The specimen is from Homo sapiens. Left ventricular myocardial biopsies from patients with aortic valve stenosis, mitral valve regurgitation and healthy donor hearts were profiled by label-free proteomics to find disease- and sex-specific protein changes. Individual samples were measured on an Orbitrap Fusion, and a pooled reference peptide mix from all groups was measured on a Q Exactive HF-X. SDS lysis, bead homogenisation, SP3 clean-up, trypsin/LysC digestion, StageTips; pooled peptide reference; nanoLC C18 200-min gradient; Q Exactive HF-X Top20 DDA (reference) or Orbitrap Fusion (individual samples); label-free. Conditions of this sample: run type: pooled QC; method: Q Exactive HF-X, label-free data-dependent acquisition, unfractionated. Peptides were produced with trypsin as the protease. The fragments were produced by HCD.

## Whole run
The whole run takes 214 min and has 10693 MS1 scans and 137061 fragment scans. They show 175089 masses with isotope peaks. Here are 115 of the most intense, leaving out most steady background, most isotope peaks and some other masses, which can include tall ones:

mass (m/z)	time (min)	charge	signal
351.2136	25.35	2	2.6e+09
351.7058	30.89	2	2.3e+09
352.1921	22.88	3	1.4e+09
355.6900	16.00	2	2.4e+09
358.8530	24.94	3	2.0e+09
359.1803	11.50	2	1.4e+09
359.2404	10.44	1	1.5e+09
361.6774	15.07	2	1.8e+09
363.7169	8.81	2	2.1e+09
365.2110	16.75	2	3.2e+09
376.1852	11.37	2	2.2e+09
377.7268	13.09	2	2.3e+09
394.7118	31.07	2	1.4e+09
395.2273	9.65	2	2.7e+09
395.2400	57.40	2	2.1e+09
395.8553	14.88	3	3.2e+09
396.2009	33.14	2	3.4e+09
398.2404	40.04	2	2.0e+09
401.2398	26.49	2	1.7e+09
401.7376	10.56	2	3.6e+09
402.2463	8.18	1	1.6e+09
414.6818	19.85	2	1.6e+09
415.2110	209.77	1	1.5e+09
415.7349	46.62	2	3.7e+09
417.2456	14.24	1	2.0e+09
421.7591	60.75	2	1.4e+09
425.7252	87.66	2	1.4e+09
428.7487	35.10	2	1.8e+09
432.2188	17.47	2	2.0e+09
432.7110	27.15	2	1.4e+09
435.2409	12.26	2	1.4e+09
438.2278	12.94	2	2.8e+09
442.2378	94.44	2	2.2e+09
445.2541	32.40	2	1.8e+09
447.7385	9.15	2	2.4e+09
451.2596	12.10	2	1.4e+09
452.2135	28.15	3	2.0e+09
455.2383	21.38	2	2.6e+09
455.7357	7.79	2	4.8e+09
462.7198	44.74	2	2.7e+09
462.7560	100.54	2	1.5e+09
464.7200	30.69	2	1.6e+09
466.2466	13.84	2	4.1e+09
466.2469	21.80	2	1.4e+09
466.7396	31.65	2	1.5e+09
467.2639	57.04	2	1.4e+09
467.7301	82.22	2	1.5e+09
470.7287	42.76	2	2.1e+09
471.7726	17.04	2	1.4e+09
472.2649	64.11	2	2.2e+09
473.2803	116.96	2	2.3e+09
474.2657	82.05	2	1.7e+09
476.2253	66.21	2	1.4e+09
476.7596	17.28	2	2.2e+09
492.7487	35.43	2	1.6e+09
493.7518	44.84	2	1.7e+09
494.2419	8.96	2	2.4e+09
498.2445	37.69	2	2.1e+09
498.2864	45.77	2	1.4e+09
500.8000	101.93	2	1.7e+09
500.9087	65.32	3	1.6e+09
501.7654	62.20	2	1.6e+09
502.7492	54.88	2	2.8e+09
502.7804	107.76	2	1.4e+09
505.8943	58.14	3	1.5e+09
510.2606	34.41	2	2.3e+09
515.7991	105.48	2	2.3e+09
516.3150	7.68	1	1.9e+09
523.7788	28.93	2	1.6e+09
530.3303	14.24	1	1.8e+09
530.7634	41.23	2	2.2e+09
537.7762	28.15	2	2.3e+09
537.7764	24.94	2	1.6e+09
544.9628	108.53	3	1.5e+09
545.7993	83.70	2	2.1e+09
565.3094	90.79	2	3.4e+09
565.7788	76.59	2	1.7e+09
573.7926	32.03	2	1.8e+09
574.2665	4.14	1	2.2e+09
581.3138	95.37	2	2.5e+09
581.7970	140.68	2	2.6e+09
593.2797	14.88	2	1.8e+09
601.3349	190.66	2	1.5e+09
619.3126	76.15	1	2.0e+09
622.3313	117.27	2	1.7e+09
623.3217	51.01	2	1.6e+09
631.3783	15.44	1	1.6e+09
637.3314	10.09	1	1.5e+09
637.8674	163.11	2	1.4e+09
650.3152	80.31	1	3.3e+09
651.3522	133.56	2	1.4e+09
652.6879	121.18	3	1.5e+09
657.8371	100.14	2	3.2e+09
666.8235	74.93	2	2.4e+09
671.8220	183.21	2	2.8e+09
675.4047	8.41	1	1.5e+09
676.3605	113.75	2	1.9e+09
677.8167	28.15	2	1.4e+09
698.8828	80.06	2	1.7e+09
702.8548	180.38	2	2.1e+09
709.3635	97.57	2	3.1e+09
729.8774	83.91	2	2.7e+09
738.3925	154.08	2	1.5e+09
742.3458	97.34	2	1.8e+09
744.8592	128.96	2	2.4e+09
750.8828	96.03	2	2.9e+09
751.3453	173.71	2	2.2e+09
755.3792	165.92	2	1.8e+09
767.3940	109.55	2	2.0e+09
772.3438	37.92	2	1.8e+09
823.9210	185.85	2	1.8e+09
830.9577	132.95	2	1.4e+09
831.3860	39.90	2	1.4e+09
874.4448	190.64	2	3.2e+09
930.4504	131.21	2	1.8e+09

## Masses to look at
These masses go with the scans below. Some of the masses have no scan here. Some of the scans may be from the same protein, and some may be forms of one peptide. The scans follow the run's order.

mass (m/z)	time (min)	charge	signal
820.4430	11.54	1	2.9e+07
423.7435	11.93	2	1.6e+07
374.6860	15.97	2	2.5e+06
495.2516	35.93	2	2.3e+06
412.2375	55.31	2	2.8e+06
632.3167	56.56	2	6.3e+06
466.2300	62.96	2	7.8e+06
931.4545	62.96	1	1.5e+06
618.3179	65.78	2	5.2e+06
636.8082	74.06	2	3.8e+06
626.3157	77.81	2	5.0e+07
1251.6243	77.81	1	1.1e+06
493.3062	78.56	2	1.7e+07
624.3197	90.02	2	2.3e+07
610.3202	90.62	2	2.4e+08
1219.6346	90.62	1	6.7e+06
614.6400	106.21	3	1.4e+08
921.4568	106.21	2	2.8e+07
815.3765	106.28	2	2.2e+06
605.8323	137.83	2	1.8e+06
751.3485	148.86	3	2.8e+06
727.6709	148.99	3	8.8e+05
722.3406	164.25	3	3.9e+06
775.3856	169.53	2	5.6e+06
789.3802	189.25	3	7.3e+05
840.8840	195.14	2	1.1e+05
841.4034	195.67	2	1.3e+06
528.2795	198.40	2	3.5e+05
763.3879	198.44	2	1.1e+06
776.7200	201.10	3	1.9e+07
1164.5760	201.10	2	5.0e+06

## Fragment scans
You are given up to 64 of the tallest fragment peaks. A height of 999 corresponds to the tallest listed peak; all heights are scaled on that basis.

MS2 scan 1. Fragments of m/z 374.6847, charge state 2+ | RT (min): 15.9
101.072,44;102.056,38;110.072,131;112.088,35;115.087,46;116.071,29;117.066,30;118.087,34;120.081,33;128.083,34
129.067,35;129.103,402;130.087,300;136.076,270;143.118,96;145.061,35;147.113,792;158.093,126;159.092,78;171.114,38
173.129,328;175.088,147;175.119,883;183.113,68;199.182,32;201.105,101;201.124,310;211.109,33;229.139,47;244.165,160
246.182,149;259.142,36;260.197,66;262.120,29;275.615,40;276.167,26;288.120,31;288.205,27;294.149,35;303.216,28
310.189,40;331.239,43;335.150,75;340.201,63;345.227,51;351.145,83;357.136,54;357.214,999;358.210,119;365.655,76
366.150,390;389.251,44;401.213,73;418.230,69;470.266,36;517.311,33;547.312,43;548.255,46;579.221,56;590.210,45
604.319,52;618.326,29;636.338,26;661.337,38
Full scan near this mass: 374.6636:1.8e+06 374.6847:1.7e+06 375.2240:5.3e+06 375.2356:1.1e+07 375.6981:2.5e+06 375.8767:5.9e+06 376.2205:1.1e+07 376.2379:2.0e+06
Top candidate: SGWSSPK
ID confidence: 0.98
Source protein: Aconitate hydratase, mitochondrial (ACO2, Q99798)
Fragment annotation: 147.113 is y1, 129.103 is y1-H2O, 130.087 is y1-NH3, 244.165 is y2, 201.105 is y4-NH3^2, 159.092 is immonium W, 418.230 is y4, 661.337 is y6, 145.061 is b2, 294.149 is y5-NH3^2, 117.066 is a2

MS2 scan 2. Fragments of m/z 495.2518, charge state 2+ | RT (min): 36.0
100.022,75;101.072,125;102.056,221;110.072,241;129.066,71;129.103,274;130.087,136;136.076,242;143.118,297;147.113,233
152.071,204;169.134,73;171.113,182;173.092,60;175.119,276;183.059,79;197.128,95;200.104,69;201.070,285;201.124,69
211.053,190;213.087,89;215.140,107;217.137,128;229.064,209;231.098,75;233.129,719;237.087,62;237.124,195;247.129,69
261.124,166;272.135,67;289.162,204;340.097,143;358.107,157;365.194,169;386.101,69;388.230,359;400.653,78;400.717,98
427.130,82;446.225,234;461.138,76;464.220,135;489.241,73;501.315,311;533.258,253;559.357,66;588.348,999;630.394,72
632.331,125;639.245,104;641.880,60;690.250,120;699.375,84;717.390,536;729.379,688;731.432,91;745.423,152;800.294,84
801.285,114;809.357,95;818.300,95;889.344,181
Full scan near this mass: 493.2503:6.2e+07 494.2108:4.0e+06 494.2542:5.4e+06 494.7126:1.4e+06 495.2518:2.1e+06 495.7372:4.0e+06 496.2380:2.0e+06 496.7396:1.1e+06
Top candidate: PYPVSPSDK
ID confidence: 0.99
Source protein: Isoleucine--tRNA ligase, cytoplasmic (IARS1, P41252)
Fragment annotation: 233.129 is a2, 729.379 is y7, 129.103 is y1-H2O, 533.258 is y5, 136.076 is immonium Y, 446.225 is y4, 147.113 is y1, 365.194 is y7^2, 261.124 is b2, 130.087 is y1-NH3, 632.331 is y6

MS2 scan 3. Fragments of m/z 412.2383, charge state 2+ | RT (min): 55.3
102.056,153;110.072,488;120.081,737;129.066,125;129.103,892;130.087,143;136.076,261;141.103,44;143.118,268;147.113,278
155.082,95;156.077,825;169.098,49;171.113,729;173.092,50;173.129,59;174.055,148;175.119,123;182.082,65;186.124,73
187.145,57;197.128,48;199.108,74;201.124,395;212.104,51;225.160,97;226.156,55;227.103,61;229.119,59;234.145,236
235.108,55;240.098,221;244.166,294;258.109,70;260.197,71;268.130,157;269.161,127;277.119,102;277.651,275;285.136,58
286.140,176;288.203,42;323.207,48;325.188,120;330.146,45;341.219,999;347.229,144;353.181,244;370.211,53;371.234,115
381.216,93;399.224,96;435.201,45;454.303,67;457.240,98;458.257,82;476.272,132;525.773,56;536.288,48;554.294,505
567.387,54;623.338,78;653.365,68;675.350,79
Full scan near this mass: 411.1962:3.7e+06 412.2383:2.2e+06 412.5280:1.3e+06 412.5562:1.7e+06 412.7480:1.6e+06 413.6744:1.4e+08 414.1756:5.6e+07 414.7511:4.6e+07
Top candidate: VAVPSTIH
ID confidence: 0.99
Source protein: Aconitate hydratase, mitochondrial (ACO2, Q99798)
Fragment annotation: 156.077 is y1, 171.113 is b2, 554.294 is y5, 110.072 is immonium H, 277.651 is y5^2, 143.118 is a2, 286.140 is int. PST, 268.130 is int. PST-H2O, 269.161 is y2, 457.240 is y4, 399.224 is int. PSTI, 653.365 is y6, 370.211 is y3, 536.288 is y5-H2O

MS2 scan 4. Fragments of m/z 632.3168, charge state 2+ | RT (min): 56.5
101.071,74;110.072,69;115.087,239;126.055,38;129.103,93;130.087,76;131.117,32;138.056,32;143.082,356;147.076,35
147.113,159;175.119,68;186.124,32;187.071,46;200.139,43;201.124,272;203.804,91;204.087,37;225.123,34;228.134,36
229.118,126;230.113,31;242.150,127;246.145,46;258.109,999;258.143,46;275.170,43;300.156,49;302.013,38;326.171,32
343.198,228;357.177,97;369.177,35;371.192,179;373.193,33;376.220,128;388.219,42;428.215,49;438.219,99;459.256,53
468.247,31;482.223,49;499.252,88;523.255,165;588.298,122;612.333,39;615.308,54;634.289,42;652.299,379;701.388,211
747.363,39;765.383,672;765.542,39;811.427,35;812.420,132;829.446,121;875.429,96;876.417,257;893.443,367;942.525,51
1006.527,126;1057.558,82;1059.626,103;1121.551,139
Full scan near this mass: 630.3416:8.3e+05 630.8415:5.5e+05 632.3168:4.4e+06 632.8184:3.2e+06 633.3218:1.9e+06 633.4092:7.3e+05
Top candidate: AADLQLEM[+15.9949]TQK
ID confidence: 0.99
Source protein: Branched-chain-amino-acid aminotransferase, mitochondrial (BCAT2, O15382)
Fragment annotation: 258.109 is b3, 765.383 is y6, 652.299 is y5, 893.443 is y7, 143.082 is b2, 201.124 is int. DL-CO, 876.417 is y7-NH3, 115.087 is a2, 343.198 is a4, 701.388 is y6-CH4SO, 371.192 is b4, 523.255 is y4, 147.113 is y1, 1121.551 is y9, 376.220 is y3, 242.150 is int. LQ, 229.118 is int. DL, 1006.527 is y8, 588.298 is y5-CH4SO, 829.446 is y7-CH4SO, 438.219 is y7-H2O^2, 357.177 is int. DLQ, 875.429 is y7-H2O, 129.103 is y1-H2O, 499.252 is b5, 1057.558 is y9-CH4SO, 130.087 is y1-NH3, 101.071 is immonium Q, 459.256 is y4-CH4SO, 942.525 is y8-CH4SO, 428.215 is int. ADLQ, 300.156 is int. ADL, 482.223 is b5-NH3, 258.143 is y2-NH3, 187.071 is int. AD, 275.170 is y2, 634.289 is y5-H2O, 612.333 is b6, 230.113 is a3

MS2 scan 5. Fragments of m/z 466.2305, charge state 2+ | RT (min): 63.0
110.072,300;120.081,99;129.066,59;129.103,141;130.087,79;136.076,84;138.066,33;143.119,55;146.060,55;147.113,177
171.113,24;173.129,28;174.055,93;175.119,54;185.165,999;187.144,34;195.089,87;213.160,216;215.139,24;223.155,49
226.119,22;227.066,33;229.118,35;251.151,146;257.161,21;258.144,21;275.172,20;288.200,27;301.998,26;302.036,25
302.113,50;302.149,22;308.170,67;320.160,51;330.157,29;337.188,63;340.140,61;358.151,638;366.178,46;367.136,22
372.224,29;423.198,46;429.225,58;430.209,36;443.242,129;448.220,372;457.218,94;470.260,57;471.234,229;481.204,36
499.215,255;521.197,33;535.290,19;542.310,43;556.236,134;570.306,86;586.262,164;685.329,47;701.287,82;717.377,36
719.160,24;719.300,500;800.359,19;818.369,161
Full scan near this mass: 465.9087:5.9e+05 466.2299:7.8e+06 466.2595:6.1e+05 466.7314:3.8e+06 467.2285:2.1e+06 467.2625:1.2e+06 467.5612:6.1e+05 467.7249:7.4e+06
Top candidate: IVYGHLDD
ID confidence: 0.98
Source protein: Aconitate hydratase, mitochondrial (ACO2, Q99798)
Fragment annotation: 185.165 is a2, 358.151 is int. YGH, 719.300 is y6, 110.072 is immonium H, 499.215 is y4, 471.234 is int. YGHL, 213.160 is b2, 818.369 is y7, 251.151 is int. HL, 556.236 is y5, 457.218 is int. VYGH, 195.089 is int. GH, 570.306 is b5, 136.076 is immonium Y, 701.287 is y6-H2O, 308.170 is int. GHL, 320.160 is int. VYG, 223.155 is int. HL-CO, 423.198 is int. GHLD, 366.178 is int. HLD, 542.310 is a5, 481.204 is y4-H2O, 229.118 is int. LD, 800.359 is y7-H2O

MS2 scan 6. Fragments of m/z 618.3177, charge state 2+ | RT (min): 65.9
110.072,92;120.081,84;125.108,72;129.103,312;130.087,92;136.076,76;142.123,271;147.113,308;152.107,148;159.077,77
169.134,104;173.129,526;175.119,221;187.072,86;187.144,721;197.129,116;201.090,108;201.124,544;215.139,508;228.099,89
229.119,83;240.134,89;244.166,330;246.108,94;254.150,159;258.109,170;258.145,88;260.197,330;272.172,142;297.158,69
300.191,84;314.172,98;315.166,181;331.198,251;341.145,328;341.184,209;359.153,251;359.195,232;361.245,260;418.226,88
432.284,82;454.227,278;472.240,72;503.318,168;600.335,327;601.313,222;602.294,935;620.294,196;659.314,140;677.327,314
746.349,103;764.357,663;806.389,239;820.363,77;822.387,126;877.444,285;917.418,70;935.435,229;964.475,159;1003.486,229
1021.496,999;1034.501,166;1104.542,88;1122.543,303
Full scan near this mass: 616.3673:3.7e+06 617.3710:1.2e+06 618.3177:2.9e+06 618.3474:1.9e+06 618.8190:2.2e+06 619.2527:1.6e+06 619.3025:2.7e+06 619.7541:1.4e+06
Relative to scan 1, the neutral mass is about 487.27 Da heavier. Recurring here: scan 1's y1, y2 and y4.
Top candidate: LTGSLSGW[+15.9949]SSPK
ID confidence: 0.75
Other possibilities: another sequence or form - 0.25
Source protein: Aconitate hydratase, mitochondrial (ACO2, Q99798), if the peptide is right
Fragment annotation: 1021.496 is y10, 602.294 is y5-H2O, 187.144 is a2, 764.357 is y7, 201.124 is int. SL, 173.129 is int. SL-CO, 215.139 is b2, 244.166 is y2, 677.327 is y6, 129.103 is y1-H2O, 147.113 is y1, 1122.543 is y11, 877.444 is y8, 331.198 is y3, 359.195 is b4, 1003.486 is y10-H2O, 341.184 is b4-H2O, 964.475 is y9, 254.150 is b3-H2O, 659.314 is y6-H2O, 197.129 is b2-H2O, 746.349 is y7-H2O, 314.172 is y3-NH3, 246.108 is int. TGS, 130.087 is y1-NH3, 240.134 is int. GSL-H2O, 228.099 is int. TGS-H2O, 418.226 is y4, 258.145 is int. GSL, 1104.542 is y11-H2O, 159.077 is int. TG

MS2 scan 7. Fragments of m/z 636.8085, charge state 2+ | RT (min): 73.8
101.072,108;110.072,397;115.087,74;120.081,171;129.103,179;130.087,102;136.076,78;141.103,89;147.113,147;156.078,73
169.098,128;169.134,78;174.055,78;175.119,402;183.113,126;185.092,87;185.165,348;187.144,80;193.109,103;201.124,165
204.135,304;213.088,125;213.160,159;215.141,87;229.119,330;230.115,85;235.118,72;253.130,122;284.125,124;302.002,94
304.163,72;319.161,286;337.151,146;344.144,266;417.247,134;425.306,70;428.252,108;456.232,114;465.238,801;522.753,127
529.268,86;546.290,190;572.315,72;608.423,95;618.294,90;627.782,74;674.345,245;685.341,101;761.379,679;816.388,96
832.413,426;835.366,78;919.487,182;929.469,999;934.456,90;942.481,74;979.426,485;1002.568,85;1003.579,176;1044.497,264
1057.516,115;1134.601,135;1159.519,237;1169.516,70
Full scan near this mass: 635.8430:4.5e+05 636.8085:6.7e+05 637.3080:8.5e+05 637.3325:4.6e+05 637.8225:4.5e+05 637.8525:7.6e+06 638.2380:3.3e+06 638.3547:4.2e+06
Top candidate: LDDPASQEIER
ID confidence: 0.99
Source protein: Aconitate hydratase, mitochondrial (ACO2, Q99798)
Fragment annotation: 929.469 is y8, 465.238 is y8^2, 761.379 is y6, 832.413 is y7, 175.119 is y1, 229.119 is b2, 344.144 is b3, 1044.497 is y9, 674.345 is y5, 1159.519 is y10, 546.290 is y4, 201.124 is a2, 417.247 is y3, 169.098 is int. PA, 522.753 is y9^2, 213.088 is int. DP, 284.125 is int. DPA, 456.232 is y8-H2O^2, 101.072 is immonium Q, 141.103 is int. PA-CO, 185.092 is int. DP-CO, 529.268 is y4-NH3, 304.163 is y2

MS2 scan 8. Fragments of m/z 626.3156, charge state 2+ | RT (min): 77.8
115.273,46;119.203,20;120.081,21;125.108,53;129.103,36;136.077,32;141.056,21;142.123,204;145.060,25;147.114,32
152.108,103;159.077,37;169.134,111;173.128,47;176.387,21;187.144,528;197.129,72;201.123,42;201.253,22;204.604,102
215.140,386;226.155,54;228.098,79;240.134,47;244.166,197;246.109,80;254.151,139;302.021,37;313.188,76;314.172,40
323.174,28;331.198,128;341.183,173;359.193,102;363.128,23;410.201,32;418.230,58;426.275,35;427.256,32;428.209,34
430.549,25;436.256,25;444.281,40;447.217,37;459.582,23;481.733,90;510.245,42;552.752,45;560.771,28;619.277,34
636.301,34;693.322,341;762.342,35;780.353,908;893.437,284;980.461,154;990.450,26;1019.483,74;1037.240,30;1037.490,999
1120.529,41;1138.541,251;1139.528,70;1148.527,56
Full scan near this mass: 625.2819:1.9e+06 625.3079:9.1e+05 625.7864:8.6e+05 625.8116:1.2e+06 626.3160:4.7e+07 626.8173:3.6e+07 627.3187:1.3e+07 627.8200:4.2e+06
Against scan 1, the neutral mass is about 503.26 Da heavier. The peaks in common include that scan's y1, y2 and y4.
Top candidate: LTGSLSGW[+31.9898]SSPK
ID confidence: 0.90
Source protein: Aconitate hydratase, mitochondrial (ACO2, Q99798)
Fragment annotation: 1037.490 is y10, 780.353 is y7, 187.144 is a2, 215.140 is b2, 693.322 is y6, 893.437 is y8, 1138.541 is y11, 244.166 is y2, 341.183 is b4-H2O, 980.461 is y9, 254.151 is b3-H2O, 331.198 is y3, 359.193 is b4, 481.733 is y9-H2O^2, 246.109 is int. TGS, 228.098 is int. TGS-H2O, 313.188 is y3-H2O, 1019.483 is y10-H2O, 197.129 is b2-H2O, 418.230 is y4, 226.155 is y2-H2O, 173.128 is int. SL-CO, 510.245 is y10-H2O^2, 201.123 is int. SL, 1120.529 is y11-H2O, 314.172 is y3-NH3, 159.077 is int. TG, 129.103 is y1-H2O, 762.342 is y7-H2O, 636.301 is y5, 619.277 is y5-NH3, 147.114 is y1, 560.771 is y11-H2O^2, 990.450 is b10-H2O, 145.060 is int. GS, 363.128 is int. SGW[+31.9898]

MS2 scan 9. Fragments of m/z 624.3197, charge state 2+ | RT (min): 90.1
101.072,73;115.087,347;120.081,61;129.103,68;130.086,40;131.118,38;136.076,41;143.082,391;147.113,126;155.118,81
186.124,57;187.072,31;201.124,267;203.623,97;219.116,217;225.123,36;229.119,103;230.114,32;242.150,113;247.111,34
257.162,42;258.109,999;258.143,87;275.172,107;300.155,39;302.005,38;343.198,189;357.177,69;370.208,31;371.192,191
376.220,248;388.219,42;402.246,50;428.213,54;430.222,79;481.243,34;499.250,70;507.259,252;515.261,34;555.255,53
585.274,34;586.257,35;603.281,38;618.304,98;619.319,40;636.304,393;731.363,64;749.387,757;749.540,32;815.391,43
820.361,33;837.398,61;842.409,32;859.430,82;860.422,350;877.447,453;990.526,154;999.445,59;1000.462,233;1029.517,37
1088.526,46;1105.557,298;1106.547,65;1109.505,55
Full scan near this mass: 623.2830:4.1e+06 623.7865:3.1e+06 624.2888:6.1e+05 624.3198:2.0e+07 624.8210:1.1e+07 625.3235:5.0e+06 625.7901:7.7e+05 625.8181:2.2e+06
Relative to scan 4, the neutral mass is about 15.99 Da lighter. Recurring here: that scan's b2, b3, b4, b5, y1, y2 and y3. Shifted by that mass: that scan's y4 to 507.259, y5 to 636.304, y6 to 749.387, y7 to 877.447, y8 to 990.526.
Top candidate: AADLQLEMTQK
ID confidence: 0.99
Source protein: Branched-chain-amino-acid aminotransferase, mitochondrial (BCAT2, O15382)
Fragment annotation: 258.109 is b3, 749.387 is y6, 877.447 is y7, 636.304 is y5, 143.082 is b2, 860.422 is y7-NH3, 115.087 is a2, 1105.557 is y9, 201.124 is int. DL-CO, 507.259 is y4, 376.220 is y3, 371.192 is b4, 343.198 is a4, 990.526 is y8, 147.113 is y1, 242.150 is int. LQ, 275.172 is y2, 229.119 is int. DL, 258.143 is y2-NH3, 859.430 is y7-H2O, 430.222 is y7-H2O^2, 101.072 is immonium Q, 499.250 is b5, 357.177 is int. DLQ, 129.103 is y1-H2O, 428.213 is int. ADLQ, 1088.526 is y9-NH3, 257.162 is y2-H2O, 130.086 is y1-NH3, 300.155 is int. ADL, 481.243 is b5-H2O, 230.114 is a3, 187.072 is int. AD

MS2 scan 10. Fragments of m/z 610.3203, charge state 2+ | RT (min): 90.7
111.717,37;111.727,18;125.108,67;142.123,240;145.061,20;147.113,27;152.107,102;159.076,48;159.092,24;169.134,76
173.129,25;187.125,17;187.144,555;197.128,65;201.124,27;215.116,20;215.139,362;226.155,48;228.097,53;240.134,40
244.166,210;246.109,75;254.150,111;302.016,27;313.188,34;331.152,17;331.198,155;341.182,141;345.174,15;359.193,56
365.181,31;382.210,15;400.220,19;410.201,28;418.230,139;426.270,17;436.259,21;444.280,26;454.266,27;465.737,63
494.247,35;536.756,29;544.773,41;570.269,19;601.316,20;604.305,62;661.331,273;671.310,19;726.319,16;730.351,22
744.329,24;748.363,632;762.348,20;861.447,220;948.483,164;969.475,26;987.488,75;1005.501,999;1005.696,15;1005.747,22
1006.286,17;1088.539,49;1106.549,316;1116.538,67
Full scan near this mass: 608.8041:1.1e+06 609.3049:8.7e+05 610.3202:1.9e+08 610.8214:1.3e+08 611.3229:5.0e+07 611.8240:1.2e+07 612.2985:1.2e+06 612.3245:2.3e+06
Relative to scan 8, the neutral mass is about 31.99 Da lighter. The peaks in common include scan 8's b2, b4, y1, y2, y3 and y4. Shifted by that mass: scan 8's y5 to 604.305, y6 to 661.331, y7 to 748.363, y8 to 861.447, y9 to 948.483.
Top candidate: LTGSLSGWSSPK
ID confidence: 0.99
Source protein: Aconitate hydratase, mitochondrial (ACO2, Q99798)
Fragment annotation: 1005.501 is y10, 748.363 is y7, 187.144 is a2, 215.139 is b2, 1106.549 is y11, 661.331 is y6, 861.447 is y8, 244.166 is y2, 948.483 is y9, 331.198 is y3, 341.182 is b4-H2O, 418.230 is y4, 254.150 is b3-H2O, 246.109 is int. TGS, 987.488 is y10-H2O, 197.128 is b2-H2O, 465.737 is y9-H2O^2, 604.305 is y5, 359.193 is b4, 228.097 is int. TGS-H2O, 1088.539 is y11-H2O, 226.155 is y2-H2O, 159.076 is int. TG, 544.773 is y11-H2O^2, 494.247 is y10-H2O^2, 313.188 is y3-H2O, 454.266 is b5-H2O, 147.113 is y1, 201.124 is int. SL, 173.129 is int. SL-CO, 159.092 is immonium W, 730.351 is y7-H2O, 145.061 is int. GS, 601.316 is p-H2O^2, 400.220 is y4-H2O

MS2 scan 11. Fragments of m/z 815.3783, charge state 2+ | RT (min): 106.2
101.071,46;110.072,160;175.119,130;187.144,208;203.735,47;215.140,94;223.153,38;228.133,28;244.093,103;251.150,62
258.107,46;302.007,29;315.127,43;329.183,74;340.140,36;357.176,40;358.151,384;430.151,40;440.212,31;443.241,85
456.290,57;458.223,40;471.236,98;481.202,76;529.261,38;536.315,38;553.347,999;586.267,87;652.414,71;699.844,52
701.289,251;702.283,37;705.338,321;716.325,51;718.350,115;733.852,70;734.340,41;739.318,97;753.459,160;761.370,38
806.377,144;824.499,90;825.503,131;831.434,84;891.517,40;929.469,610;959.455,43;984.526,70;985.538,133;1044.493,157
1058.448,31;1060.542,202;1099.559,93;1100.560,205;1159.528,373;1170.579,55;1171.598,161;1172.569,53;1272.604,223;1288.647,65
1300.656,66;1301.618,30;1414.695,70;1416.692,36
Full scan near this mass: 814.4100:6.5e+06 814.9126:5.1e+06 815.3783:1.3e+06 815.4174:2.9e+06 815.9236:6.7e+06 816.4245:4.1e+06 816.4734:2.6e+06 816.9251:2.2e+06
Relative to scan 7, the neutral mass is about 357.14 Da heavier. Shared peaks include scan 7's y1, y6, y8, y9 and y10. Moved by the same mass: scan 7's b2 to 586.267 (b5 here), b3 to 701.289 (b6 here).
Top candidate: YGHLDDPASQEIER
ID confidence: 0.99
Source protein: Aconitate hydratase, mitochondrial (ACO2, Q99798)
Fragment annotation: 929.469 is y8, 358.151 is b3, 1159.528 is y10, 705.338 is y12^2, 701.289 is b6, 1272.604 is y11, 110.072 is immonium H, 1044.493 is y9, 806.377 is p-H2O^2, 175.119 is y1, 471.236 is b4, 586.267 is b5, 443.241 is a4, 481.202 is int. HLDD, 733.852 is y13^2, 251.150 is int. HL, 101.071 is immonium Q, 258.107 is int. QE, 458.223 is int. SQEI, 529.261 is y4-NH3, 223.153 is int. HL-CO, 761.370 is y6, 340.140 is b3-H2O

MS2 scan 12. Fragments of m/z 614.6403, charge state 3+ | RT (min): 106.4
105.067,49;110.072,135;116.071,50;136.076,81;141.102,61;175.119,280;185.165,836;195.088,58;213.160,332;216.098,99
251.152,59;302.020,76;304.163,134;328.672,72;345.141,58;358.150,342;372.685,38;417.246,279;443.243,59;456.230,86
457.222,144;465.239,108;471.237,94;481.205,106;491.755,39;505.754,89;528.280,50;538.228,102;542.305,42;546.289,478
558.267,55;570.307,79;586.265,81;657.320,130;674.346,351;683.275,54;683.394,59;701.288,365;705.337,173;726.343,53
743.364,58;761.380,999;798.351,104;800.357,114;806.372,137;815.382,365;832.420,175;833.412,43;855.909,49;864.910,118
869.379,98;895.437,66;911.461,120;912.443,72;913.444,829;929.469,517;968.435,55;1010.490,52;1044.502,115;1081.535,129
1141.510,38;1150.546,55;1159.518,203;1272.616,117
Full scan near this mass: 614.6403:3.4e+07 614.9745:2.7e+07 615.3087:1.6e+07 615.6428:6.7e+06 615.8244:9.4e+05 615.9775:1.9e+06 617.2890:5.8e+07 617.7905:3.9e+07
Against scan 11, this peptide measures about 212.16 Da heavier. Recurring here: scan 11's y1, y6, y8, y9, y10, y11 and y12^2. Moved by the same mass: scan 11's b3 to 570.307 (b5 here), b4 to 683.394 (b6 here), b6 to 913.444 (b8 here).
Top candidate: IVYGHLDDPASQEIER
ID confidence: 0.99
Source protein: Aconitate hydratase, mitochondrial (ACO2, Q99798)
Fragment annotation: 761.380 is y6, 185.165 is a2, 913.444 is b8, 929.469 is y8, 546.289 is y4, 815.382 is y14^2, 674.346 is y5, 358.150 is int. YGH, 213.160 is b2, 175.119 is y1, 417.246 is y3, 1159.518 is y10, 832.420 is y7, 705.337 is y12^2, 457.222 is b8^2, 806.372 is y14-H2O^2, 110.072 is immonium H, 304.163 is y2, 657.320 is y5-NH3, 1081.535 is b10, 911.461 is y8-H2O, 864.910 is y15^2, 1272.616 is y11, 1044.502 is y9, 465.239 is y8^2, 481.205 is int. HLDD, 216.098 is int. SQ, 471.237 is int. YGHL, 505.754 is b9^2, 456.230 is y8-H2O^2, 136.076 is immonium Y, 570.307 is b5, 912.443 is y8-NH3, 328.672 is y5-H2O^2, 895.437 is b8-H2O, 251.152 is int. HL, 683.394 is b6, 743.364 is y6-H2O, 195.088 is int. GH, 345.141 is int. SQE, 1150.546 is b11-H2O, 1010.490 is b9, 528.280 is y4-H2O, 855.909 is y15-H2O^2, 372.685 is y6-NH3^2, 1141.510 is y10-H2O

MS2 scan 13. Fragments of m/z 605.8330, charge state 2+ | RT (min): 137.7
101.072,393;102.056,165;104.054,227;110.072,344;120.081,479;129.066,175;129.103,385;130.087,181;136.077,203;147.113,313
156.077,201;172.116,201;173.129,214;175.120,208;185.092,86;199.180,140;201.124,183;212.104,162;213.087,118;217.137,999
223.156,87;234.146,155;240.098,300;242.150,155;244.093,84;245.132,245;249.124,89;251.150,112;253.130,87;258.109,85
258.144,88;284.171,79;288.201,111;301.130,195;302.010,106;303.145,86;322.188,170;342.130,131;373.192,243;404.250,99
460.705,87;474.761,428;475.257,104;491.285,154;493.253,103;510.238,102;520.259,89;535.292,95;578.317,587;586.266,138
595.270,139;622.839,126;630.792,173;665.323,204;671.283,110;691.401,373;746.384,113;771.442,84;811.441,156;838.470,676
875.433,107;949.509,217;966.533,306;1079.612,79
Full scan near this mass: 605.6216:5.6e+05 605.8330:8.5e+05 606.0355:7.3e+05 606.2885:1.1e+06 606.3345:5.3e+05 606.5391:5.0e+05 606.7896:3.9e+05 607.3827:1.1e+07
Top candidate: MLQFISSGLSK
ID confidence: 0.90
Source protein: Aconitate hydratase, mitochondrial (ACO2, Q99798)
Fragment annotation: 217.137 is a2, 838.470 is y8, 578.317 is y6, 120.081 is immonium F, 474.761 is y9-H2O^2, 101.072 is immonium Q, 129.103 is y1-H2O, 691.401 is y7, 147.113 is y1, 966.533 is y9, 245.132 is b2, 373.192 is b3, 104.054 is immonium M, 949.509 is y9-NH3, 173.129 is int. IS-CO, 201.124 is int. IS, 130.087 is y1-NH3, 242.150 is int. LQ, 234.146 is y2, 491.285 is y5, 475.257 is y9-NH3^2, 404.250 is y4, 520.259 is b4, 258.144 is int. SGL, 1079.612 is y10

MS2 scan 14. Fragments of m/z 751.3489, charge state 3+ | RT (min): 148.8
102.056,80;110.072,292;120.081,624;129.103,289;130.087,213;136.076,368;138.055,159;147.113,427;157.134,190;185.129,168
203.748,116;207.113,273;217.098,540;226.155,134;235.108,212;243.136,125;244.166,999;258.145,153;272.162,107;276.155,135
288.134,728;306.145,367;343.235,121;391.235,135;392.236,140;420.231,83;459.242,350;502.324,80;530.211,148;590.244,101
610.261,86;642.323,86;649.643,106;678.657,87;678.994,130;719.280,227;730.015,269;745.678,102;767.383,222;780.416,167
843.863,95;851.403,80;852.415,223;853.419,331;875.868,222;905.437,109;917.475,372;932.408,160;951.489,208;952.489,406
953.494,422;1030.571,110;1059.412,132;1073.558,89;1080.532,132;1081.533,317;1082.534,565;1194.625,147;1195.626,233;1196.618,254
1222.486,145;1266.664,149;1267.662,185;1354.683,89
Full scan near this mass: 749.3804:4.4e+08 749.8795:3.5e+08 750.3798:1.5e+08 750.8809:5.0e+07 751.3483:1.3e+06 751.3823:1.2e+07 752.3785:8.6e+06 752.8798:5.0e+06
Top candidate: AM[+15.9949]SHFEPNEYIHYDLLEK
ID confidence: 0.95
Other possibilities: AMSH[+15.9949]FEPNEYIHYDLLEK - 0.05
Source protein: Aconitate hydratase, mitochondrial (ACO2, Q99798)
Fragment annotation (best match): 120.081 is immonium F, 147.113 is y1, 917.475 is y7, 136.076 is immonium Y, 459.242 is y7^2, 110.072 is immonium H, 129.103 is y1-H2O, 730.015 is p-CH4SO^3, 719.280 is b6, 767.383 is y12^2, 875.868 is b14^2, 130.087 is y1-NH3, 780.416 is y6, 932.408 is b15^2, 258.145 is y2-H2O, 530.211 is b9^2, 1222.486 is b10, 276.155 is y2, 1059.412 is b9, 678.994 is y16^3 13C, 1030.571 is y8, 905.437 is y14^2, 745.678 is p-NH3^3, 590.244 is b5, 678.657 is y16^3, 102.056 is immonium E, 502.324 is y4

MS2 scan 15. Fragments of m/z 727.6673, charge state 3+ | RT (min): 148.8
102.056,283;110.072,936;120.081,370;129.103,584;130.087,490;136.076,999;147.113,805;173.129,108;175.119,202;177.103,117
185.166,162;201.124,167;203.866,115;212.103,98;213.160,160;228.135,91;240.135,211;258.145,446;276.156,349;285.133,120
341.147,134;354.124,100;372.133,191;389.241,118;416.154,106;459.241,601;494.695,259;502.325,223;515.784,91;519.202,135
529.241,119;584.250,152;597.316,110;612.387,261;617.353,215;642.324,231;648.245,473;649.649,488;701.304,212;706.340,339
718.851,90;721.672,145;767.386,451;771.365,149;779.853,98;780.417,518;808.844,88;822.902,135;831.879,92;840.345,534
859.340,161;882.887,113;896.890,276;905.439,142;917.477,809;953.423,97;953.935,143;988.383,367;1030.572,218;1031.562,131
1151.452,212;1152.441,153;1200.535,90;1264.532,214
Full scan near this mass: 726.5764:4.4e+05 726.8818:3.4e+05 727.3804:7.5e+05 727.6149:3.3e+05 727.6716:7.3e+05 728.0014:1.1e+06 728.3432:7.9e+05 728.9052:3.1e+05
Compared with scan 14, the neutral mass is about 71.04 Da lighter. Shared peaks include scan 14's y2, y4, y6, y7, y7^2, y8, y12^2 and y14^2. Moved by the same mass, divided by the ion's charge: that scan's b5 to 519.202 (b4 here), b6 to 648.245 (b5 here), b9 to 988.383 (b8 here), b9^2 to 494.695 (b8^2 here), b10 to 1151.452 (b9 here).
Top candidate: M[+15.9949]SHFEPNEYIHYDLLEK
ID confidence: 0.90
Other possibilities: MSH[+15.9949]FEPNEYIHYDLLEK - 0.05
Source protein: Aconitate hydratase, mitochondrial (ACO2, Q99798)
Fragment annotation (best match): 136.076 is immonium Y, 110.072 is immonium H, 917.477 is y7, 147.113 is y1, 459.241 is y7^2, 129.103 is y1-H2O, 840.345 is b13^2, 780.417 is y6, 130.087 is y1-NH3, 649.649 is y15^3, 648.245 is b5, 767.386 is y12^2, 258.145 is y2-H2O, 120.081 is immonium F, 988.383 is b8, 276.156 is y2, 706.340 is p-CH4SO^3, 102.056 is immonium E, 896.890 is b14^2, 494.695 is b8^2, 502.325 is y4, 1030.572 is y8, 617.353 is y5, 1264.532 is b10, 1151.452 is b9, 701.304 is b11^2, 372.133 is b3, 859.340 is b7, 584.250 is b5-CH4SO, 721.672 is p-H2O^3, 905.439 is y14^2, 519.202 is b4, 822.902 is y13-H2O^2, 341.147 is int. EPN, 285.133 is int. HF, 529.241 is int. IHYD, 389.241 is y3, 597.316 is y9^2, 354.124 is b3-H2O, 212.103 is int. PN, 953.423 is b15^2, 515.784 is y8^2, 718.851 is y11^2, 1200.535 is b10-CH4SO

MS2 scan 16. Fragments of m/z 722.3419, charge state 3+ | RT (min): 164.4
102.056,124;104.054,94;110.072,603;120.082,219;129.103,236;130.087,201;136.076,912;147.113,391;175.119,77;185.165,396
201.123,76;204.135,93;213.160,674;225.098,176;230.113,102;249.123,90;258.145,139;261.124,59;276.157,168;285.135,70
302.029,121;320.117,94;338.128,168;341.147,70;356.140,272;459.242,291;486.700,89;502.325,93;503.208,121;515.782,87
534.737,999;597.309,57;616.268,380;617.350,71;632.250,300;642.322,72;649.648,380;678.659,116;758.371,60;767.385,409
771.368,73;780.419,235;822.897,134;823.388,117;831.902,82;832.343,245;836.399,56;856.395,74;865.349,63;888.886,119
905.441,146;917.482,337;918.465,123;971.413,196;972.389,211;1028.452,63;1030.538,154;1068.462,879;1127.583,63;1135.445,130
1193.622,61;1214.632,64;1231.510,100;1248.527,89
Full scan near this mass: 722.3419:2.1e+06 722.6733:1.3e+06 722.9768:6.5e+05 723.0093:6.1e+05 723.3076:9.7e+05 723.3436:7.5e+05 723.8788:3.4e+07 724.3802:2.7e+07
Against scan 15, the neutral mass is about 15.98 Da lighter. The peaks in common include that scan's y6, y7, y7^2, y8^2, y9^2, y12^2, y14^2 and y15^3. Moved by the same mass, divided by the ion's charge: that scan's b8 to 972.389, b8^2 to 486.700, b13^2 to 832.343, b14^2 to 888.886.
Top candidate: MSHFEPNEYIHYDLLEK
ID confidence: 0.99
Source protein: Aconitate hydratase, mitochondrial (ACO2, Q99798)
Fragment annotation: 136.076 is immonium Y, 110.072 is immonium H, 767.385 is y12^2, 147.113 is y1, 616.268 is b10-NH3^2, 649.648 is y15^3, 917.482 is y7, 632.250 is b5, 459.242 is y7^2, 356.140 is b3, 832.343 is b13^2, 129.103 is y1-H2O, 780.419 is y6, 120.082 is immonium F, 972.389 is b8, 130.087 is y1-NH3, 225.098 is int. SH, 276.157 is y2, 338.128 is b3-H2O, 905.441 is y14^2, 258.145 is y2-H2O, 822.897 is y13-H2O^2, 1135.445 is b9, 102.056 is immonium E, 503.208 is b4, 888.886 is b14^2, 823.388 is y13-NH3^2, 678.659 is y16^3, 1231.510 is b10-NH3, 104.054 is immonium M, 502.325 is y4, 1248.527 is b10, 486.700 is b8^2, 515.782 is y8^2, 831.902 is y13^2, 617.350 is y5, 341.147 is int. EPN, 285.135 is int. HF, 1193.622 is y9, 758.371 is y12-H2O^2, 597.309 is y9^2

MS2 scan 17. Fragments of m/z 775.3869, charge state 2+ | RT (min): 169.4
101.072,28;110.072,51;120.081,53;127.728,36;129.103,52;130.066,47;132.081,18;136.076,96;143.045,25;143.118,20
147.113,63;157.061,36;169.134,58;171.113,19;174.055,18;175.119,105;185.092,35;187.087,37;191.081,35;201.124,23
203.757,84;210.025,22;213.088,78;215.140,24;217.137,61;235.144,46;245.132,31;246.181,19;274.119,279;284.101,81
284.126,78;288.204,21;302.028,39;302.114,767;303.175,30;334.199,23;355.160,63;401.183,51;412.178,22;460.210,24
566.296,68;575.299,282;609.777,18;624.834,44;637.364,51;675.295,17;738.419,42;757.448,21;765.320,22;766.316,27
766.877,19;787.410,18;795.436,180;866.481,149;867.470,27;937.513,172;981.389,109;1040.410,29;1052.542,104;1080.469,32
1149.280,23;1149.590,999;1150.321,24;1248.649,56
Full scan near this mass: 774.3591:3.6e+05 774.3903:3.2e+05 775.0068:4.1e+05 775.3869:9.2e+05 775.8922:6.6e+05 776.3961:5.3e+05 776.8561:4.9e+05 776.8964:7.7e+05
Top candidate: DWVPDAAGTSLYVR
ID confidence: 0.99
Source protein: Branched-chain-amino-acid aminotransferase, mitochondrial (BCAT2, O15382)
Fragment annotation: 1149.590 is y11, 302.114 is b2, 575.299 is y11^2, 274.119 is a2, 795.436 is y7, 937.513 is y9, 866.481 is y8, 175.119 is y1, 1052.542 is y10, 136.076 is immonium Y, 284.101 is b2-H2O, 284.126 is int. PDA, 213.088 is int. PD, 566.296 is y11-H2O^2, 355.160 is int. PDAA, 1248.649 is y12, 637.364 is y5, 401.183 is b3, 624.834 is y12^2, 738.419 is y6, 185.092 is int. PD-CO, 201.124 is int. SL, 766.877 is p-NH3^2

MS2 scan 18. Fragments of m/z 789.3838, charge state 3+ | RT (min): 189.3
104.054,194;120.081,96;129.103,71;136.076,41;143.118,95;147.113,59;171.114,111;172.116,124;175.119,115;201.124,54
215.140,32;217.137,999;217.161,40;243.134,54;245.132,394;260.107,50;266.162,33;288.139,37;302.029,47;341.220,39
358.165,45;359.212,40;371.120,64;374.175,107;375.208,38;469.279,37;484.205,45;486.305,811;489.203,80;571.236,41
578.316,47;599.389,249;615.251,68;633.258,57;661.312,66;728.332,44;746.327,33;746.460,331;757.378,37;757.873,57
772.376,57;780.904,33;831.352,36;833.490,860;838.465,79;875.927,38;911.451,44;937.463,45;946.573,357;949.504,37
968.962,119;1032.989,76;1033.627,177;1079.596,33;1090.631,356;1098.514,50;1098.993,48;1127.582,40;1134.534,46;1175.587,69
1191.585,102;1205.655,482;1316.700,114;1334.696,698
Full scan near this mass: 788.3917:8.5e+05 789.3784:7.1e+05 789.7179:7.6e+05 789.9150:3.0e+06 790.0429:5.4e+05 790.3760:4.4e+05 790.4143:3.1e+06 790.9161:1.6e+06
Top candidate: unidentified

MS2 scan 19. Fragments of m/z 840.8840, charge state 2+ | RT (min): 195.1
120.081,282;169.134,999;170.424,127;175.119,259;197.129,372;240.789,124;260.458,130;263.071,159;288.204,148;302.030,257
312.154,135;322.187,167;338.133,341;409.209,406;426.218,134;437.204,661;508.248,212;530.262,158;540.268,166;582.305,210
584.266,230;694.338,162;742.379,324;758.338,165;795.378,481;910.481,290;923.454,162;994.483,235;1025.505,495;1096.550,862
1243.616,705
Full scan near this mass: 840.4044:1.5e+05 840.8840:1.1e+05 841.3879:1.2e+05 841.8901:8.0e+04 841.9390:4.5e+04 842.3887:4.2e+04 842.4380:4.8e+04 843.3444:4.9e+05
Top candidate: [-17.0265]-QSLLDM[+15.9949]AQTWGEFR
ID confidence: 0.90
Source protein: Branched-chain-amino-acid aminotransferase, mitochondrial (BCAT2, O15382)
Fragment annotation: 795.378 is y6, 120.081 is immonium F, 175.119 is y1, 994.483 is y8, 508.248 is y4, 322.187 is y2, 540.268 is b5, 758.338 is b7, 923.454 is y7, 694.338 is y5, 312.154 is b3

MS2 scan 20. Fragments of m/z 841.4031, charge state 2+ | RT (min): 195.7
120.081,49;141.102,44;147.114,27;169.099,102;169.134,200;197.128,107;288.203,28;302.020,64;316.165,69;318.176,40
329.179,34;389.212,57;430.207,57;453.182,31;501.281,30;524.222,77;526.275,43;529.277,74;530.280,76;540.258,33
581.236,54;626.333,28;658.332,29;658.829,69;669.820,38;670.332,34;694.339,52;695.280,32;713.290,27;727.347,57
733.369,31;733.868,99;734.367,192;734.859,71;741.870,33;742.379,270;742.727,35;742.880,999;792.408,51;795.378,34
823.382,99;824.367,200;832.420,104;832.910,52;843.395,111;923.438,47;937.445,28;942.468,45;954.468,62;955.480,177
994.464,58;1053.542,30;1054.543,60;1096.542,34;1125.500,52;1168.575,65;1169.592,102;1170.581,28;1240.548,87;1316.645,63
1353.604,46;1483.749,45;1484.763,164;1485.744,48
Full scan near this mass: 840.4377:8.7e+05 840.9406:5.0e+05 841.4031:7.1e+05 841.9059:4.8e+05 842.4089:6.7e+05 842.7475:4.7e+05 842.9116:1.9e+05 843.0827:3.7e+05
Against scan 19, this peptide measures about 1.04 Da heavier. Recurring here: scan 19's y5, y6, y7 and y8.
Top candidate: QSLLDMAQTWGEFR
ID confidence: 0.90
Source protein: Branched-chain-amino-acid aminotransferase, mitochondrial (BCAT2, O15382)
Fragment annotation: 733.868 is y12^2, 1240.548 is y10, 994.464 is y8, 1125.500 is y9, 694.339 is y5, 120.081 is immonium F, 923.438 is y7, 1353.604 is y11, 670.332 is b6-H2O, 329.179 is b3, 795.378 is y6, 540.258 is b5-NH3

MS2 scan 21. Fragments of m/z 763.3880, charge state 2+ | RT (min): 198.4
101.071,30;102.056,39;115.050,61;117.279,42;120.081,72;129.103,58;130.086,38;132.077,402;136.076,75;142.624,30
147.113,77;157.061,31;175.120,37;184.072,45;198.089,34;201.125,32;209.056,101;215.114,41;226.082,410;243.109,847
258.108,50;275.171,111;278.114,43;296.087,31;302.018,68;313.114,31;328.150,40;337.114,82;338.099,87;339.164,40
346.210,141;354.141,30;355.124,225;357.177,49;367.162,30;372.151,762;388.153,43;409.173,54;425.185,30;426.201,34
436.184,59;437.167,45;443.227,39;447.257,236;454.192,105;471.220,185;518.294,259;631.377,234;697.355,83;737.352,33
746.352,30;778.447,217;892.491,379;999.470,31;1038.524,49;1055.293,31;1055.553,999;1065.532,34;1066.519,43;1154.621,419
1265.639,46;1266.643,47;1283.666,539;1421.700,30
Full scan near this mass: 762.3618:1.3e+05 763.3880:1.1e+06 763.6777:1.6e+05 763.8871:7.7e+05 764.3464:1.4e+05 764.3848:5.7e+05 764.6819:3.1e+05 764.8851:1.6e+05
Top candidate: NQEVYNFLATAGAK
ID confidence: 0.99
Source protein: Aconitate hydratase, mitochondrial (ACO2, Q99798)
Fragment annotation: 1055.553 is y10, 243.109 is b2, 372.151 is b3, 1283.666 is y12, 1154.621 is y11, 226.082 is b2-NH3, 892.491 is y9, 518.294 is y6, 447.257 is y5, 631.377 is y7, 355.124 is b3-NH3, 778.447 is y8, 471.220 is b4, 346.210 is y4, 275.171 is y3, 454.192 is b4-NH3, 697.355 is y13-H2O^2, 147.113 is y1, 136.076 is immonium Y, 120.081 is immonium F, 129.103 is y1-H2O, 258.108 is int. QE, 1038.524 is y10-NH3, 357.177 is int. QEV, 1266.643 is y12-NH3, 278.114 is int. YN, 215.114 is a2, 339.164 is int. QEV-H2O, 443.227 is a4, 102.056 is immonium E, 130.086 is y1-NH3, 201.125 is y2-NH3, 101.071 is immonium Q, 354.141 is b3-H2O, 425.185 is int. YNF

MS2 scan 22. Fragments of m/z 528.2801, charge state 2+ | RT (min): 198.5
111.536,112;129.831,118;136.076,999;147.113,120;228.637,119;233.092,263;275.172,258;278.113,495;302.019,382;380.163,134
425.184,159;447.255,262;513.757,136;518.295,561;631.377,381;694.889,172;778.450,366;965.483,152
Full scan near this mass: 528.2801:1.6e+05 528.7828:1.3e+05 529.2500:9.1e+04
Against scan 21, the neutral mass is about 470.22 Da lighter. Shared peaks include that scan's y1, y3, y5, y6, y7 and y8.
Top candidate: YNFLATAGAK
ID confidence: 0.99
Source protein: Aconitate hydratase, mitochondrial (ACO2, Q99798)
Fragment annotation: 136.076 is immonium Y, 518.295 is y6, 278.113 is b2, 631.377 is y7, 778.450 is y8, 447.255 is y5, 275.172 is y3, 425.184 is b3, 147.113 is y1

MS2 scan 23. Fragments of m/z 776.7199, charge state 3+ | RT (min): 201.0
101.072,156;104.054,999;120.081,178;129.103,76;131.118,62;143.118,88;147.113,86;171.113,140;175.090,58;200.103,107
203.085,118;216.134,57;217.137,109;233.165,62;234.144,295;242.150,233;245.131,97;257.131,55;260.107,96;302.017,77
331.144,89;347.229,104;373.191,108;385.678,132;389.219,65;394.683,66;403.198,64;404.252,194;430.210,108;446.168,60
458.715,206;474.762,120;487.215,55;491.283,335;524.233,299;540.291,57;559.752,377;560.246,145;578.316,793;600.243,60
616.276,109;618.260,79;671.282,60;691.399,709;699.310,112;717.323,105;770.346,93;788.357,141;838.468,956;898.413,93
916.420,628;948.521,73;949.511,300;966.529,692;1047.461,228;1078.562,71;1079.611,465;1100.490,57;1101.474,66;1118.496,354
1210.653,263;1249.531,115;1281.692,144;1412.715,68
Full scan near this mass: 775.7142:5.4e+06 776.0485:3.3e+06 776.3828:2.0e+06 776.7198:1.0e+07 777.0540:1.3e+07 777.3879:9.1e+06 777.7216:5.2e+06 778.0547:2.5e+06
Compared with scan 13, this peptide measures about 1117.49 Da heavier. Shared peaks include scan 13's y2, y4, y5, y6, y7, y8, y9 and y10.
Top candidate: VAMQDATAQMAMLQFISSGLSK
ID confidence: 0.99
Source protein: Aconitate hydratase, mitochondrial (ACO2, Q99798)
Fragment annotation: 104.054 is immonium M, 838.468 is y8, 578.316 is y6, 691.399 is y7, 966.529 is y9, 916.420 is b9, 1079.611 is y10, 1118.496 is b11, 491.283 is y5, 234.144 is y2, 1210.653 is y11, 242.150 is int. LQ, 1047.461 is b10, 404.252 is y4, 120.081 is immonium F, 101.072 is immonium Q, 1281.692 is y12, 788.357 is b8, 171.113 is b2, 474.762 is y9-H2O^2, 203.085 is int. AM, 1249.531 is b12, 699.310 is b7-H2O, 217.137 is int. ML-CO, 616.276 is b6, 373.191 is int. MLQ, 430.210 is b4, 200.103 is int. AQ, 717.323 is b7, 347.229 is y3, 245.131 is int. ML, 260.107 is int. MQ, 770.346 is b8-H2O, 898.413 is b9-H2O, 331.144 is int. AMQ, 143.118 is a2, 147.113 is y1, 129.103 is y1-H2O, 948.521 is y9-H2O, 1101.474 is b11-NH3, 389.219 is int. LQF, 446.168 is int. AMQD, 175.090 is int. AM-CO, 216.134 is y2-H2O, 1100.490 is b11-H2O

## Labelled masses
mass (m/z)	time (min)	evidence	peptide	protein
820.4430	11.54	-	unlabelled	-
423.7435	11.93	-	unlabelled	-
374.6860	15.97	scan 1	SGWSSPK	ACO2
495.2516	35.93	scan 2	PYPVSPSDK	IARS1
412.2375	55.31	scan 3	VAVPSTIH	ACO2
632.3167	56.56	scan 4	AADLQLEM[+15.9949]TQK	BCAT2
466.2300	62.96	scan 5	IVYGHLDD	ACO2
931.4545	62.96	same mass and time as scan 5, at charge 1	IVYGHLDD	ACO2
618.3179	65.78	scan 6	LTGSLSGW[+15.9949]SSPK (uncertain)	ACO2, if the peptide is right
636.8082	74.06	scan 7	LDDPASQEIER	ACO2
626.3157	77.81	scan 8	LTGSLSGW[+31.9898]SSPK	ACO2
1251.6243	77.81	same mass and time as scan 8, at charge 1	LTGSLSGW[+31.9898]SSPK	ACO2
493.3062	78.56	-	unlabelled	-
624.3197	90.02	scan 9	AADLQLEMTQK	BCAT2
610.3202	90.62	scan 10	LTGSLSGWSSPK	ACO2
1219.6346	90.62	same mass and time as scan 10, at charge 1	LTGSLSGWSSPK	ACO2
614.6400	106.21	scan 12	IVYGHLDDPASQEIER	ACO2
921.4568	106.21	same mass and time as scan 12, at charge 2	IVYGHLDDPASQEIER	ACO2
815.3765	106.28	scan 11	YGHLDDPASQEIER	ACO2
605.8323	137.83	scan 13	MLQFISSGLSK	ACO2
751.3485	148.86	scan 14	AM[+15.9949]SHFEPNEYIHYDLLEK (site uncertain)	ACO2
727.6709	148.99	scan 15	M[+15.9949]SHFEPNEYIHYDLLEK (site uncertain)	ACO2
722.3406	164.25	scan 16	MSHFEPNEYIHYDLLEK	ACO2
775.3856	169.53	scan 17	DWVPDAAGTSLYVR	BCAT2
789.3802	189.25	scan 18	unlabelled	-
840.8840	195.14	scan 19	[-17.0265]-QSLLDM[+15.9949]AQTWGEFR	BCAT2
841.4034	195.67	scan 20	QSLLDMAQTWGEFR	BCAT2
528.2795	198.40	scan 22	YNFLATAGAK	ACO2
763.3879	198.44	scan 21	NQEVYNFLATAGAK	ACO2
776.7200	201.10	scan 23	VAMQDATAQMAMLQFISSGLSK	ACO2
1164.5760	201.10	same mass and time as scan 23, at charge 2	VAMQDATAQMAMLQFISSGLSK	ACO2

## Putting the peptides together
- Scans 1, 3, 5, 7, 8, 10, 11, 12, 13, 14, 15, 16, 21, 22 and 23: 13 peptides of Aconitate hydratase, mitochondrial (ACO2, Q99798). These scans cover residues 33-50, 69-84, 96-125, 147-160 and 234-245 of its 780 residues. Scan 6 may belong here too.
- Scans 4, 9, 17, 19 and 20: 3 peptides of Branched-chain-amino-acid aminotransferase, mitochondrial (BCAT2, O15382). These scans cover residues 34-44, 157-170 and 299-312 of its 392 residues.